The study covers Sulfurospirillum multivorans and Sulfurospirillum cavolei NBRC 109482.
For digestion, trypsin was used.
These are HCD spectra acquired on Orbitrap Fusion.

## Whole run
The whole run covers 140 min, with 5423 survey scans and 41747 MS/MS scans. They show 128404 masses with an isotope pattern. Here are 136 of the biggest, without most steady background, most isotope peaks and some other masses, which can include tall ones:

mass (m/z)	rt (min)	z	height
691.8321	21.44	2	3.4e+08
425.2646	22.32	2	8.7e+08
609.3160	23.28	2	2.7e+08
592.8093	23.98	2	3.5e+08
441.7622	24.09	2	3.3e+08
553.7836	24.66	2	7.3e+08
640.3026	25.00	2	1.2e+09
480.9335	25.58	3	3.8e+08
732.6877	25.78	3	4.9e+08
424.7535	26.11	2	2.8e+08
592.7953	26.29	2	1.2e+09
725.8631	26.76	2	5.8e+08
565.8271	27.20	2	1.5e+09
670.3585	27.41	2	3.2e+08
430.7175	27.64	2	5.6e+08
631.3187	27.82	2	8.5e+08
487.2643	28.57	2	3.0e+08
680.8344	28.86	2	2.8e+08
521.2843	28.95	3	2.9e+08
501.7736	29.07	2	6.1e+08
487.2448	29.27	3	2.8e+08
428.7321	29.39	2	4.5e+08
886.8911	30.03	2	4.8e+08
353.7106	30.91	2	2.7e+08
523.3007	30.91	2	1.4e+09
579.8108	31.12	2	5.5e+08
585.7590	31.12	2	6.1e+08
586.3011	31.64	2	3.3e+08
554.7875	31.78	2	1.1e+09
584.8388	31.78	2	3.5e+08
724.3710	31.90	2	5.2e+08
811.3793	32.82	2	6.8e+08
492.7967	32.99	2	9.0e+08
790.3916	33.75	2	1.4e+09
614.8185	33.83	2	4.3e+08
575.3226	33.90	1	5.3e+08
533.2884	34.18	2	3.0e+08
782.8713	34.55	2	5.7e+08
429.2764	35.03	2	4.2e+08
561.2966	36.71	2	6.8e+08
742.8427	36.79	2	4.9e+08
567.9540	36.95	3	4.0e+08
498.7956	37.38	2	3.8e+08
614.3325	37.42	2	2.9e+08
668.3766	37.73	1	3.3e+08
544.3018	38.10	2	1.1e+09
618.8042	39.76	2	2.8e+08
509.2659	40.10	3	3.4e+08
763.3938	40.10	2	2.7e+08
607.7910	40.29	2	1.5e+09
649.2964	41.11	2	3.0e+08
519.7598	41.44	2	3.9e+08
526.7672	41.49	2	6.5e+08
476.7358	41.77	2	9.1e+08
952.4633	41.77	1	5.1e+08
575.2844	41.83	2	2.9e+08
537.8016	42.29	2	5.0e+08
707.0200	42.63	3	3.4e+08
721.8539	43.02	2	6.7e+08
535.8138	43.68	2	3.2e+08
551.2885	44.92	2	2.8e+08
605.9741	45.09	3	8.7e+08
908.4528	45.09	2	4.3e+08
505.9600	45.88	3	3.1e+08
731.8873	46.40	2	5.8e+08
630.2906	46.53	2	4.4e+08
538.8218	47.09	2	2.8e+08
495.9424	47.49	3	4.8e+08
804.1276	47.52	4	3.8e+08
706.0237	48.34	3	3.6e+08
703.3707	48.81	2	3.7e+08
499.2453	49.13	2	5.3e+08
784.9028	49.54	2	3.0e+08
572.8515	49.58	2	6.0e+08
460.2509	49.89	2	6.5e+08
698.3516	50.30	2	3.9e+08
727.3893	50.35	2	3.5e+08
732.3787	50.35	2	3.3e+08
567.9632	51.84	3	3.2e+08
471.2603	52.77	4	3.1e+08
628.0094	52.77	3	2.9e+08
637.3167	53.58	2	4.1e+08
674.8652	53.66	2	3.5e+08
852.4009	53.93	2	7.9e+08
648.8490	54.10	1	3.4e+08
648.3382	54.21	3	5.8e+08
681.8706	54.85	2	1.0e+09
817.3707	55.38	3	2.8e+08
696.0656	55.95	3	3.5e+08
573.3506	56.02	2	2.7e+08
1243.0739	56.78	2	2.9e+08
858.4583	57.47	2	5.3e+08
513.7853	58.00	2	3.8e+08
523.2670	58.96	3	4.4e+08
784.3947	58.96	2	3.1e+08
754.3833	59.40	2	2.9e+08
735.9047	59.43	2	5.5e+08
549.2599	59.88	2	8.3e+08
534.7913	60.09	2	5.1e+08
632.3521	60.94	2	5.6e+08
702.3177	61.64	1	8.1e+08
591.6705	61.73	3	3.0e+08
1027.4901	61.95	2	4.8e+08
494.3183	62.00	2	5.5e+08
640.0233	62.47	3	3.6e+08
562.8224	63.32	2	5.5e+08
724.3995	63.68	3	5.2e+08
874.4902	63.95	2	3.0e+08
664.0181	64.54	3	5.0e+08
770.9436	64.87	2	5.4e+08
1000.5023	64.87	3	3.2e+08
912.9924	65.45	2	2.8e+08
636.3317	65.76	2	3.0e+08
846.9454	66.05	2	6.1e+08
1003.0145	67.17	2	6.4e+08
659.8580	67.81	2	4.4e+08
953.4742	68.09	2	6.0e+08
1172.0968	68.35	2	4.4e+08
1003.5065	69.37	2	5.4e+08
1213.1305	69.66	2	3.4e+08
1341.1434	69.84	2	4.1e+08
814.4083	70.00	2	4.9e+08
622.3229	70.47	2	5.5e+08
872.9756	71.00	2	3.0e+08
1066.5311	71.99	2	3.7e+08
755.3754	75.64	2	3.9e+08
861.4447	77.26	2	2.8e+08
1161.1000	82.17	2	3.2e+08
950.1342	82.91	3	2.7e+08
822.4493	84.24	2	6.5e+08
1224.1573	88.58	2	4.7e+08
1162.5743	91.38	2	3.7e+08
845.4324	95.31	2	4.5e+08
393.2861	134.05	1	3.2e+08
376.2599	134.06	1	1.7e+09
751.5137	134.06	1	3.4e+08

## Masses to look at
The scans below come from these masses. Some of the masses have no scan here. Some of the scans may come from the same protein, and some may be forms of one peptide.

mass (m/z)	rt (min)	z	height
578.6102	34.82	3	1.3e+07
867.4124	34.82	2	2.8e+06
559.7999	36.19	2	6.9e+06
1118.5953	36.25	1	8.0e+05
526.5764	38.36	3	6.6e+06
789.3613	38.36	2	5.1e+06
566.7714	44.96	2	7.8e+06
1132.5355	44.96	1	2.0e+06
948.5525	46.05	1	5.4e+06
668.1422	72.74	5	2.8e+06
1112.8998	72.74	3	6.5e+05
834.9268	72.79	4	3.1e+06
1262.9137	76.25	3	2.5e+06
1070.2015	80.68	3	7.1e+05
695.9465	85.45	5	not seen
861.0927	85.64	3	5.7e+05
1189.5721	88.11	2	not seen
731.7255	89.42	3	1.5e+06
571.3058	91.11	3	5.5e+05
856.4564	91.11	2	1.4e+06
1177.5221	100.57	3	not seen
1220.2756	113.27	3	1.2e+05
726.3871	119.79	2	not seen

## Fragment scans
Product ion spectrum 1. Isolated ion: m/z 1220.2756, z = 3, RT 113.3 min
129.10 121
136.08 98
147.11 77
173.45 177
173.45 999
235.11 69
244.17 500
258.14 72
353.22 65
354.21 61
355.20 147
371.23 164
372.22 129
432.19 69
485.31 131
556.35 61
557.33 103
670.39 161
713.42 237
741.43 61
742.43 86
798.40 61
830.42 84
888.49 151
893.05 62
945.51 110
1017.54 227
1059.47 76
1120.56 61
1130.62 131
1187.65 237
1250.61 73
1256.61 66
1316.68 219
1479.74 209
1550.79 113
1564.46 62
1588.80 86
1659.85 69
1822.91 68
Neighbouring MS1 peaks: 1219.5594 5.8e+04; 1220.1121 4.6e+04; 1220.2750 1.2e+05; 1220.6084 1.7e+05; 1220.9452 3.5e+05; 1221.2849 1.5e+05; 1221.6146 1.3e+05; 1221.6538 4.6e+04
Peak assignments: no ion series assigned
What it could be: no confident match

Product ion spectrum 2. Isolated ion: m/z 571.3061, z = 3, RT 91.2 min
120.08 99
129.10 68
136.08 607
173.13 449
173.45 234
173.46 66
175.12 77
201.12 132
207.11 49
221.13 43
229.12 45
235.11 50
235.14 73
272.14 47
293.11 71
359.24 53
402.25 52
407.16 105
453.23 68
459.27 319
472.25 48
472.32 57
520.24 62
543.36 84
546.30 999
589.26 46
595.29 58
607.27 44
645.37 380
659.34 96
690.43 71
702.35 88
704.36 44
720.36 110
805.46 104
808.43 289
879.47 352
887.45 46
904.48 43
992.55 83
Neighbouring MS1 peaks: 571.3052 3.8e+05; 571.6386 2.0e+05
Peak assignments: 546.30 (y5) | 136.08 (imm(Y)) | 173.13 (a2) | 645.37 (y6) | 879.47 (y8) | 459.27 (y4) | 808.43 (y7) | 201.12 (b2) | 720.36 (b6) | 407.16 (internal YEN) | 702.35 (b6-H2O) | 992.55 (y9) | 175.12 (y1) | 293.11 (internal YE) | 520.24 (internal IYEN) | 402.25 (y3) | 235.11 (internal AY) | 207.11 (internal AY-CO) | 272.14 (y2-NH3) | 589.26 (b5-H2O) | 887.45 (b8-NH3) | 607.27 (b5) | 904.48 (b8)
What it could be:
  SIYENLLAYVSGLNR 0.99

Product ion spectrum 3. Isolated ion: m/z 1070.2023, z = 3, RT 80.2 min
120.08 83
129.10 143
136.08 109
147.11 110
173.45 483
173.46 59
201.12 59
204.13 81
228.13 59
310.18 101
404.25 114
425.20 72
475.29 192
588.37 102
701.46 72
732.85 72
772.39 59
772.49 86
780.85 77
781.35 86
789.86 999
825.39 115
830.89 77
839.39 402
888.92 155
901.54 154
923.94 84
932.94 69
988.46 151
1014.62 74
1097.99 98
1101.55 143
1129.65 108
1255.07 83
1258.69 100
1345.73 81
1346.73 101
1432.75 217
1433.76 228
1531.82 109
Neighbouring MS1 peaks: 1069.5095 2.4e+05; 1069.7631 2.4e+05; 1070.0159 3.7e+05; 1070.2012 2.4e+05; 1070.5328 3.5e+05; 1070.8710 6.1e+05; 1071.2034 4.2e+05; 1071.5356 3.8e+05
Peak assignments: 789.86 (b15 2+) | 839.39 (b16 2+) | 1433.76 (y14 13C) | 1432.75 (y14) | 475.29 (y5) | 888.92 (b17 2+) | 901.54 (y9) | 129.10 (y1-H2O) | 404.25 (y4) | 147.11 (y1) | 1531.82 (y15) | 1129.65 (y11) | 588.37 (y6) | 1258.69 (y12) | 1097.99 (b21 2+) | 772.49 (y8) | 781.35 (b15-H2O 2+ 13C) | 204.13 (y2) | 780.85 (b15-H2O 2+) | 1014.62 (y10) | 701.46 (y7) | 201.12 (internal SL)
What it could be:
  VSSAVHIHGDETTEDVVSSEDIEALIASLGK 0.99

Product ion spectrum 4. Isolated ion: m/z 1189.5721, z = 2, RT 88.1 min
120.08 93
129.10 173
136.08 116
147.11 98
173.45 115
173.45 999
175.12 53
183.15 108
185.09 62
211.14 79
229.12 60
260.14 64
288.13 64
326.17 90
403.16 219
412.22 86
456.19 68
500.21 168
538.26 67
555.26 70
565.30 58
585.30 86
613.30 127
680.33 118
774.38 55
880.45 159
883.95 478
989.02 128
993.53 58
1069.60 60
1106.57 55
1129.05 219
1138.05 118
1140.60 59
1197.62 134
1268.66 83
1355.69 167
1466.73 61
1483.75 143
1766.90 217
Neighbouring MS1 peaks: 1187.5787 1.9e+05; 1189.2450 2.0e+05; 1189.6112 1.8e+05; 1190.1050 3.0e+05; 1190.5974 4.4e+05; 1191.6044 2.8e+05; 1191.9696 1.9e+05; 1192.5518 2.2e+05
Peak assignments: 129.10 (y1-H2O) | 680.33 (b7) | 147.11 (y1) | 120.08 (imm(F)) | 555.26 (y4) | 538.26 (b5)
What it could be:
  VSDVHAADIQSLIDDMIFTC[Carbamidomethyl]K 0.60

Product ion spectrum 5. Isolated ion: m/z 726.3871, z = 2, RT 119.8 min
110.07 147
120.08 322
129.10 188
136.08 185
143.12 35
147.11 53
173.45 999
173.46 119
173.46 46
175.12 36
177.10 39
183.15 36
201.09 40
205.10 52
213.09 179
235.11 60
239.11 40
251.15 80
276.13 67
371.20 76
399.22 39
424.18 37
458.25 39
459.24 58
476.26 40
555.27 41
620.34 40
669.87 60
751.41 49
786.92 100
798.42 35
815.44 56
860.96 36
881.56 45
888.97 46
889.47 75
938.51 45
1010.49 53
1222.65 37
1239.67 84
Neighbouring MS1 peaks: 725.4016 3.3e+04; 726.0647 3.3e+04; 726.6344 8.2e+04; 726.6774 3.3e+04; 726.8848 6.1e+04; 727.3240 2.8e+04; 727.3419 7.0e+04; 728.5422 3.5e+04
Peak assignments: no ion series assigned
What it could be: not identified

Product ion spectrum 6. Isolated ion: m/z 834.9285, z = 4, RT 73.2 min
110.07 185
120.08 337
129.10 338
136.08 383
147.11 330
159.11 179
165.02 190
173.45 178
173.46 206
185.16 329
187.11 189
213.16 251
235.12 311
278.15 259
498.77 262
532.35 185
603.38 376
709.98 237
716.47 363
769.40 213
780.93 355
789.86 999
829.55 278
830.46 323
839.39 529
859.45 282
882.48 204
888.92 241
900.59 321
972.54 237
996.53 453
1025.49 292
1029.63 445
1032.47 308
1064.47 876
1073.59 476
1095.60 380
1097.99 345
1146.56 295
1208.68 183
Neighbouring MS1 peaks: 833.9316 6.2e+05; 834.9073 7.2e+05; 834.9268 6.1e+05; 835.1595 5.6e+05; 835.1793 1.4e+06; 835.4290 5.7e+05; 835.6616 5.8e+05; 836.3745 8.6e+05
Relative to scan 3, the neutral mass is about 128.10 Da heavier. Shared peaks include scan 3's b15 2+, b16 2+, b17 2+, b21 2+ and y1. Shifted by that mass: scan 3's y4 to 532.35 (y5 here), y5 to 603.38 (y6 here), y6 to 716.47 (y7 here), y7 to 829.55 (y8 here), y8 to 900.59 (y9 here).
Peak assignments: 789.86 (b15 2+) | 839.39 (b16 2+) | 1029.63 (y10) | 603.38 (y6) | 716.47 (y7) | 780.93 (y15 2+) | 1097.99 (b21 2+) | 129.10 (y1-H2O) | 147.11 (y1) | 830.46 (y16 2+) | 900.59 (y9) | 829.55 (y8) | 888.92 (b17 2+) | 187.11 (b2) | 532.35 (y5) | 110.07 (imm(H)) | 159.11 (a2)
What it could be:
  VSSAVHIHGDETTEDVVSSEDIEALIASLGKK 0.90

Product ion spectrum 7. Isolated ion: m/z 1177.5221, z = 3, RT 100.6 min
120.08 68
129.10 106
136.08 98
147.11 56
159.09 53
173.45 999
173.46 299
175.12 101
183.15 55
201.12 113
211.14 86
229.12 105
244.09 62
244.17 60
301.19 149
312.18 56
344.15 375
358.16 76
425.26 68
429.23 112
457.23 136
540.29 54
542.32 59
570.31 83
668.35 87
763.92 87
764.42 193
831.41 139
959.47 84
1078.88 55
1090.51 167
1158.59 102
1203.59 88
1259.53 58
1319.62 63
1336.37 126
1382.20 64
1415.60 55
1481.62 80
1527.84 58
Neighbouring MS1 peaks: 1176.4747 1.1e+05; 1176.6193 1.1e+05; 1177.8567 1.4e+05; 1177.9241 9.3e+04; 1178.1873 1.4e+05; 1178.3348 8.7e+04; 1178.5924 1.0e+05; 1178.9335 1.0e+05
Peak assignments: 344.15 (b3) | 1090.51 (y8) | 831.41 (y6) | 457.23 (b4) | 201.12 (a2) | 429.23 (a4) | 229.12 (b2) | 175.12 (y1) | 136.08 (imm(Y)) | 1203.59 (y9) | 668.35 (y5) | 959.47 (y7) | 570.31 (b5) | 358.16 (internal EDL) | 425.26 (y3) | 542.32 (a5) | 312.18 (y2) | 1415.60 (y23 2+) | 540.29 (y4)
What it could be:
  VEDLLMNAQMAEDEIMM[Oxidation]TMDIMQYQDIHR 0.30
  VEDLLMNAQMAEDEIMMTM[Oxidation]DIMQYQDIHR 0.25
  VEDLLMNAQMAEDEIM[Oxidation]MTMDIMQYQDIHR 0.25
  VEDLLMNAQM[Oxidation]AEDEIMMTMDIMQYQDIHR 0.15
Positional isomers that this scan does not fully resolve.

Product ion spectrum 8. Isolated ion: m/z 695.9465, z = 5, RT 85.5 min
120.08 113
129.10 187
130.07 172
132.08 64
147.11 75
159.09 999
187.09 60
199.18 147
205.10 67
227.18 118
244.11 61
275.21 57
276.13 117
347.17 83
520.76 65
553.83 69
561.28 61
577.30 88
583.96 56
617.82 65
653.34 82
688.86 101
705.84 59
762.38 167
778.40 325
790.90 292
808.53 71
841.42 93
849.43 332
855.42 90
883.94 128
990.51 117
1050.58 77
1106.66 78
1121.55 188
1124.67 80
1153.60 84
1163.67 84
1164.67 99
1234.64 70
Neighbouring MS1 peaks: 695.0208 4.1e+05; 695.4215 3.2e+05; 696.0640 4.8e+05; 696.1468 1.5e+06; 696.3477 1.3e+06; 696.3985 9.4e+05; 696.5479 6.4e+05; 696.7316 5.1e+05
Peak assignments: no ion series assigned
What it could be: no reliable match

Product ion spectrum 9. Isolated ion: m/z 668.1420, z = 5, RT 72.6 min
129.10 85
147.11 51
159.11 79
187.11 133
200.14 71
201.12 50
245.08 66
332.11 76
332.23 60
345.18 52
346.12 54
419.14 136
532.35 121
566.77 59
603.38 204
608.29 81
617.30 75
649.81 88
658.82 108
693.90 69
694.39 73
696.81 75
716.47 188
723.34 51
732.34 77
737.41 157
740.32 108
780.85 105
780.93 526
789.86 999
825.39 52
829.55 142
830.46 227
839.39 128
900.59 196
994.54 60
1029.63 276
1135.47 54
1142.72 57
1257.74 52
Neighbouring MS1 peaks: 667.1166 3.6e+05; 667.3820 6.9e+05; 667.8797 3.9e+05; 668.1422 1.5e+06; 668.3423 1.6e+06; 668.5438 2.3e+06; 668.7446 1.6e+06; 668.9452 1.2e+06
Same neutral mass as scan 6, at another charge. The peaks in common include that scan's y5, y6, y7, y8, y9, y10, y15 2+ and y16 2+.
Peak assignments: 789.86 (b15 2+) | 780.93 (y15 2+) | 1029.63 (y10) | 830.46 (y16 2+) | 603.38 (y6) | 900.59 (y9) | 716.47 (y7) | 737.41 (y14 2+) | 829.55 (y8) | 419.14 (internal SSED) | 187.11 (b2) | 839.39 (b16 2+) | 532.35 (y5) | 658.82 (b13-H2O 2+) | 780.85 (b15-H2O 2+) | 129.10 (y1-H2O) | 608.29 (b12-H2O 2+) | 159.11 (a2) | 732.34 (b14 2+) | 332.11 (internal SED) | 617.30 (b12 2+) | 694.39 (b7) | 693.90 (y13 2+) | 245.08 (internal DE) | 332.23 (y3) | 566.77 (b11 2+) | 1142.72 (y11) | 346.12 (internal DET) | 345.18 (b4) | 1257.74 (y12) | 147.11 (y1) | 723.34 (b14-H2O 2+) | 201.12 (internal SL)
What it could be:
  VSSAVHIHGDETTEDVVSSEDIEALIASLGKK 0.99

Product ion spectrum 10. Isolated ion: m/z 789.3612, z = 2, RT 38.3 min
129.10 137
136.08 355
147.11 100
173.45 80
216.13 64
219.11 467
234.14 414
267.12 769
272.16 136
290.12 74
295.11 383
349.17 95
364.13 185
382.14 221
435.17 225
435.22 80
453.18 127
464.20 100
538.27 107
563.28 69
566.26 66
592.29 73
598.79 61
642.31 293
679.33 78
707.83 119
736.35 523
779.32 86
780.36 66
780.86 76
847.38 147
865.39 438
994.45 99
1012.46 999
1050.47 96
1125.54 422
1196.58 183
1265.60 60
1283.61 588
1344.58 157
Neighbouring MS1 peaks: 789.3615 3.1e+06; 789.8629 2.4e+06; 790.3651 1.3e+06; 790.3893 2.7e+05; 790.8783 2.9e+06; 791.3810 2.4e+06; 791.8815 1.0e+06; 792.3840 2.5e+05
Peak assignments: 1012.46 (y9) | 267.12 (a2) | 1283.61 (y12) | 736.35 (y7) | 865.39 (y8) | 1125.54 (y10) | 234.14 (y2) | 295.11 (b2) | 136.08 (imm(Y)) | 642.31 (y12 2+) | 435.17 (b4-H2O) | 382.14 (b3) | 364.13 (b3-H2O) | 1196.58 (y11) | 1344.58 (b12) | 847.38 (y8-H2O) | 129.10 (y1-H2O) | 272.16 (internal SAL) | 453.18 (b4) | 707.83 (y13 2+) | 538.27 (a5) | 147.11 (y1) | 464.20 (y4) | 994.45 (y9-H2O) | 349.17 (y3) | 679.33 (y6) | 780.86 (prec-H2O 2+ 13C) | 290.12 (internal MSA) | 592.29 (y5) | 563.28 (y10 2+) | 780.36 (prec-H2O 2+) | 566.26 (b5) | 216.13 (y2-H2O) | 598.79 (y11 2+) | 1265.60 (y12-H2O)
What it could be:
  YMSALFEGSKDDSK 0.99

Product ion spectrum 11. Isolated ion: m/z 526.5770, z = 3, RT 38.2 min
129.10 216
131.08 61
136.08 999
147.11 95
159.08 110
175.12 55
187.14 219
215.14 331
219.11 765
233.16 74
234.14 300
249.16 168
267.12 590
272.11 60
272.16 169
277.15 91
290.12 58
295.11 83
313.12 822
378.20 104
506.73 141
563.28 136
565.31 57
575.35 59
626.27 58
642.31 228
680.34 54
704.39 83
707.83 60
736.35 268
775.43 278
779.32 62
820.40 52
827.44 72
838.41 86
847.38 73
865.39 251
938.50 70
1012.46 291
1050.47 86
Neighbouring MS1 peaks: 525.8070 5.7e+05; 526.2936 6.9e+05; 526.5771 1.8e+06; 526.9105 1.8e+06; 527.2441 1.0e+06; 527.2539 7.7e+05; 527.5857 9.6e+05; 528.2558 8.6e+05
Same neutral mass as scan 10, in a different charge state and at about the same time. Shared peaks include that scan's y1, y2, y7, y8, y9, y10 2+, y12 2+ and y13 2+.
Peak assignments: 136.08 (imm(Y)) | 267.12 (a2) | 234.14 (y2) | 1012.46 (y9) | 736.35 (y7) | 865.39 (y8) | 642.31 (y12 2+) | 129.10 (y1-H2O) | 272.16 (internal SAL) | 506.73 (y9 2+) | 563.28 (y10 2+) | 159.08 (internal SA) | 147.11 (y1) | 295.11 (b2) | 847.38 (y8-H2O) | 131.08 (internal SA-CO) | 272.11 (internal MSA-H2O) | 707.83 (y13 2+) | 290.12 (internal MSA)
What it could be:
  YMSALFEGSKDDSK 0.99

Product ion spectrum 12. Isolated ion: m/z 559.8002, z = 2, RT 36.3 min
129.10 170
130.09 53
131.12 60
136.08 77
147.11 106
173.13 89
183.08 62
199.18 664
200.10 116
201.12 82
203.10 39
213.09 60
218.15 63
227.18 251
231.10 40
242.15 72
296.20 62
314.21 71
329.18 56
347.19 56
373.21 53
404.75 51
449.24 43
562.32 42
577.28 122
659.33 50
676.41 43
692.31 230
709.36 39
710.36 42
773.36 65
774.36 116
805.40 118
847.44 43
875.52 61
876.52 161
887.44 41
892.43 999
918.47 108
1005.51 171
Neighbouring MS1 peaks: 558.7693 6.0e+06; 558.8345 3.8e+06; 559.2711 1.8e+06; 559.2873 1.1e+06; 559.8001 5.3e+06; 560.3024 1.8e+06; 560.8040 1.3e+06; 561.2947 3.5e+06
Peak assignments: 892.43 (y8) | 199.18 (a2) | 227.18 (b2) | 1005.51 (y9) | 129.10 (y1-H2O) | 805.40 (y7) | 147.11 (y1) | 173.13 (internal IS-CO) | 201.12 (internal IS) | 314.21 (b3) | 296.20 (b3-H2O) | 130.09 (y1-NH3)
What it could be:
  IISHSSSM[Oxidation]LK 0.90

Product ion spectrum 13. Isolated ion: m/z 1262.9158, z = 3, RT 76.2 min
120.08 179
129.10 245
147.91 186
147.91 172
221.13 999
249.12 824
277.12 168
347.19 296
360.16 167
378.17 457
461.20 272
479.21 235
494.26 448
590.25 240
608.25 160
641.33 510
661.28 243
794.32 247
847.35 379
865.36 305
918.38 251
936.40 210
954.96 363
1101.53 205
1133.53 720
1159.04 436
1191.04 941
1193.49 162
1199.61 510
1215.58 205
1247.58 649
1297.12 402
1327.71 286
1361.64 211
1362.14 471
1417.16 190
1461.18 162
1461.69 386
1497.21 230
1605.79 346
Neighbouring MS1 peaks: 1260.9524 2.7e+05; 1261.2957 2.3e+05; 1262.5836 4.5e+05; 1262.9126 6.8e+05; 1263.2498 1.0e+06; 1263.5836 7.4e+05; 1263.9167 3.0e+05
Peak assignments: no ion series assigned
What it could be: unassigned

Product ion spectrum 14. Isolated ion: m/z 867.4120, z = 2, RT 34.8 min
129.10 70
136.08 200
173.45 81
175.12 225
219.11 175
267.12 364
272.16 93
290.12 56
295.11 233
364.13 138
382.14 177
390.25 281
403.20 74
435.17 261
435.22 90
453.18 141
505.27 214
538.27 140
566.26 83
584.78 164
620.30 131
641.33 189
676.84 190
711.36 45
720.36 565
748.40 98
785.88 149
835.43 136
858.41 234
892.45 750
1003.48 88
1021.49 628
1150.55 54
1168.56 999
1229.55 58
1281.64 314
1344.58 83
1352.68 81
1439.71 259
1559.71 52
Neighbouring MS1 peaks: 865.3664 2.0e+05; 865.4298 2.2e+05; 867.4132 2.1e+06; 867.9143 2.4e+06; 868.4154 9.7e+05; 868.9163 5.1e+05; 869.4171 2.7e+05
Relative to scan 11, this peptide measures about 156.10 Da heavier. The peaks in common include that scan's b2. Moved by the same mass, divided by the ion's charge: that scan's y2 to 390.25 (y3 here), y7 to 892.45 (y8 here), y8 to 1021.49 (y9 here), y9 to 1168.56 (y10 here), y9 2+ to 584.78 (y10 2+ here).
Peak assignments: 1168.56 (y10) | 892.45 (y8) | 1021.49 (y9) | 720.36 (y13 2+) | 267.12 (a2) | 1281.64 (y11) | 390.25 (y3) | 435.17 (b4-H2O) | 1439.71 (y13) | 858.41 (prec-H2O 2+) | 295.11 (b2) | 175.12 (y1) | 505.27 (y4) | 136.08 (imm(Y)) | 676.84 (y12 2+) | 641.33 (y11 2+) | 382.14 (b3) | 584.78 (y10 2+) | 785.88 (y14 2+) | 453.18 (b4) | 538.27 (a5) | 364.13 (b3-H2O) | 835.43 (y7) | 620.30 (y5) | 748.40 (y6) | 272.16 (internal SAL) | 1003.48 (y9-H2O) | 1344.58 (b12) | 566.26 (b5) | 1352.68 (y12) | 403.20 (internal MSAL) | 1229.55 (b11) | 290.12 (internal MSA) | 1150.55 (y10-H2O) | 1559.71 (b14) | 711.36 (y13-H2O 2+)
What it could be:
  YMSALFEGSKDDSKR 0.99

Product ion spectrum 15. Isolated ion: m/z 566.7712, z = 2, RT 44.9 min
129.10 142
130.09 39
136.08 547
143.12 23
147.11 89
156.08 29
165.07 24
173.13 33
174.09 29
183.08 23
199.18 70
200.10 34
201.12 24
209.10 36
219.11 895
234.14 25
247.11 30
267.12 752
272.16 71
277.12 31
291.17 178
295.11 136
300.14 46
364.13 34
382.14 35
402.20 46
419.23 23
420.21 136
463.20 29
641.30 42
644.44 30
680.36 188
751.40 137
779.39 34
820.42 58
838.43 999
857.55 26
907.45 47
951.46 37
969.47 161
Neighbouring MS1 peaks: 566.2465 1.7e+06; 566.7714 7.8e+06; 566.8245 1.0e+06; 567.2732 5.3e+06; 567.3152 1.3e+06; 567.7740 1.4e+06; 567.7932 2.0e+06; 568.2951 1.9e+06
Against scan 10, the neutral mass is about 445.18 Da lighter. The peaks in common include scan 10's b2, b3, y1 and y2. Moved by the same mass: that scan's y7 to 291.17 (y3 here), y8 to 420.21 (y4 here), y10 to 680.36 (y6 here), y11 to 751.40 (y7 here), y12 to 838.43 (y8 here).
Peak assignments: 838.43 (y8) | 267.12 (a2) | 136.08 (imm(Y)) | 680.36 (y6) | 291.17 (y3) | 969.47 (y9) | 129.10 (y1-H2O) | 751.40 (y7) | 420.21 (y4) | 295.11 (b2) | 147.11 (y1) | 272.16 (internal SAL) | 820.42 (y8-H2O) | 402.20 (y4-H2O) | 130.09 (y1-NH3) | 951.46 (y9-H2O) | 382.14 (b3) | 364.13 (b3-H2O) | 277.12 (internal FE) | 234.14 (y2) | 419.23 (internal SALF)
What it could be:
  YMSALFEGSK 0.99

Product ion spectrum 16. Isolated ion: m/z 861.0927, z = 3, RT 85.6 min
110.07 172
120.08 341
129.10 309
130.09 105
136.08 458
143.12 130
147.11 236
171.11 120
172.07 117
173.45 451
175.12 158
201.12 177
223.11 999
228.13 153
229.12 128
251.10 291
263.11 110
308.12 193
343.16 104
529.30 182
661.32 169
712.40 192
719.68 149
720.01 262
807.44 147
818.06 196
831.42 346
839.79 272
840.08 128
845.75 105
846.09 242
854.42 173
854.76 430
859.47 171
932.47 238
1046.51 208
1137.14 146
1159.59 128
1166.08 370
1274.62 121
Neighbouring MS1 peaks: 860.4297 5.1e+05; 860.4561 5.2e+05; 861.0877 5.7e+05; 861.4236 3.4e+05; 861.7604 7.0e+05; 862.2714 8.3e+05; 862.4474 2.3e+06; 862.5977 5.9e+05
Peak assignments: 223.11 (a2) | 136.08 (imm(Y)) | 1166.08 (y20 2+) | 831.42 (y7) | 120.08 (imm(F)) | 251.10 (b2) | 932.47 (y8) | 1046.51 (y9) | 308.12 (b3) | 201.12 (internal DL-CO) | 110.07 (imm(H)) | 661.32 (y5) | 175.12 (y1) | 228.13 (internal LN) | 143.12 (internal GL-CO) | 229.12 (internal DL) | 1159.59 (y10) | 1274.62 (y11) | 171.11 (internal GL) | 343.16 (internal DLN)
What it could be:
  SYGFDLVFHQIDLNTGLDEIER 0.90

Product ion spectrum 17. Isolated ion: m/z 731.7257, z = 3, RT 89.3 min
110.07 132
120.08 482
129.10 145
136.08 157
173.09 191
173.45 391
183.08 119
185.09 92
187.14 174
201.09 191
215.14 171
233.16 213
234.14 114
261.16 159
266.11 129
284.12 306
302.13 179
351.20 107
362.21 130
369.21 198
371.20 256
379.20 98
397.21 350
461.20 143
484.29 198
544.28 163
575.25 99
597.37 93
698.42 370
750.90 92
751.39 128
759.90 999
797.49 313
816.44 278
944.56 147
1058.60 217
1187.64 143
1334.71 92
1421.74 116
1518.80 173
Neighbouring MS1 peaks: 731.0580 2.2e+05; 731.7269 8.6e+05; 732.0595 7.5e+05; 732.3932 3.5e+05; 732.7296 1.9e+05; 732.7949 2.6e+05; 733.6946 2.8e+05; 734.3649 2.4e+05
Peak assignments: 759.90 (y13 2+) | 120.08 (imm(F)) | 698.42 (y6) | 397.21 (b4-H2O) | 797.49 (y7) | 284.12 (b3-H2O) | 816.44 (y14 2+) | 371.20 (y3) | 1058.60 (y9) | 233.16 (internal LF-CO) | 484.29 (y4) | 173.09 (a2) | 201.09 (b2) | 302.13 (b3) | 187.14 (internal TL-CO) | 1518.80 (y13) | 215.14 (internal TL) | 544.28 (b5-H2O) | 261.16 (internal LF) | 944.56 (y8) | 129.10 (y1-H2O) | 1187.64 (y10) | 461.20 (internal PSFE) | 110.07 (imm(H)) | 362.21 (internal TLF) | 751.39 (y13-NH3 2+) | 183.08 (b2-H2O) | 1421.74 (y12) | 234.14 (y2) | 575.25 (internal PSFEN) | 597.37 (y5) | 1334.71 (y11) | 750.90 (y13-H2O 2+) | 185.09 (internal PS)
What it could be:
  EATLFLPSFENFVTILHSK 0.99

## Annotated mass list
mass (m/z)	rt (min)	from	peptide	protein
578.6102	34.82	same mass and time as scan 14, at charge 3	YMSALFEGSKDDSKR	Chemotaxis protein (A0AA86DYQ9)
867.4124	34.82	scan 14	YMSALFEGSKDDSKR	Chemotaxis protein (A0AA86DYQ9)
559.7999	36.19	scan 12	IISHSSSM[Oxidation]LK	def
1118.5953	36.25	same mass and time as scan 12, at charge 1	IISHSSSM[Oxidation]LK	def
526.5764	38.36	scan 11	YMSALFEGSKDDSK	Chemotaxis protein (A0AA86DYQ9)
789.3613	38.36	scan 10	YMSALFEGSKDDSK	Chemotaxis protein (A0AA86DYQ9)
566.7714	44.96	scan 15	YMSALFEGSK	Chemotaxis protein (A0AA86DYQ9)
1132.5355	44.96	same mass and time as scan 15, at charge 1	YMSALFEGSK	Chemotaxis protein (A0AA86DYQ9)
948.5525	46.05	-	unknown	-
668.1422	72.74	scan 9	VSSAVHIHGDETTEDVVSSEDIEALIASLGKK	Chemotaxis protein (A0AA86DYQ9)
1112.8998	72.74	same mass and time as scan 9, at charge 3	VSSAVHIHGDETTEDVVSSEDIEALIASLGKK	Chemotaxis protein (A0AA86DYQ9)
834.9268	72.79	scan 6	VSSAVHIHGDETTEDVVSSEDIEALIASLGKK	Chemotaxis protein (A0AA86DYQ9)
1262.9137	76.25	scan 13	unknown	-
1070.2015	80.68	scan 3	VSSAVHIHGDETTEDVVSSEDIEALIASLGK	Chemotaxis protein (A0AA86DYQ9)
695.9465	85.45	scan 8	unknown	-
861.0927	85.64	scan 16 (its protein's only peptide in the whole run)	SYGFDLVFHQIDLNTGLDEIER	mamA (rests on one peptide)
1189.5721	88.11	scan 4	VSDVHAADIQSLIDDMIFTC[Carbamidomethyl]K (uncertain)	def, if the peptide is right
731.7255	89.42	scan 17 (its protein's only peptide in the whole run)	EATLFLPSFENFVTILHSK	HIT family hydrolase (A0AA86E3A7) (rests on one peptide)
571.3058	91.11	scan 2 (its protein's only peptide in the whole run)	SIYENLLAYVSGLNR	Uncharacterized protein (A0AA86DY31) (rests on one peptide)
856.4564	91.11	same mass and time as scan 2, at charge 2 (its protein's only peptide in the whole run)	SIYENLLAYVSGLNR	Uncharacterized protein (A0AA86DY31) (rests on one peptide)
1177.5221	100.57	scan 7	VEDLLMNAQMAEDEIMM[Oxidation]TMDIMQYQDIHR (site uncertain)	Chemotaxis protein (A0AA86DYQ9)
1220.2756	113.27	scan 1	unknown	-
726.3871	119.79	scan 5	unknown	-

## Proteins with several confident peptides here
- Scans 3, 6, 7, 9, 10, 11, 14 and 15: 6 peptides of Chemotaxis protein (SMUL_2300, A0AA86DYQ9). These scans cover residues 155-183 and 199-245 of its 245 residues.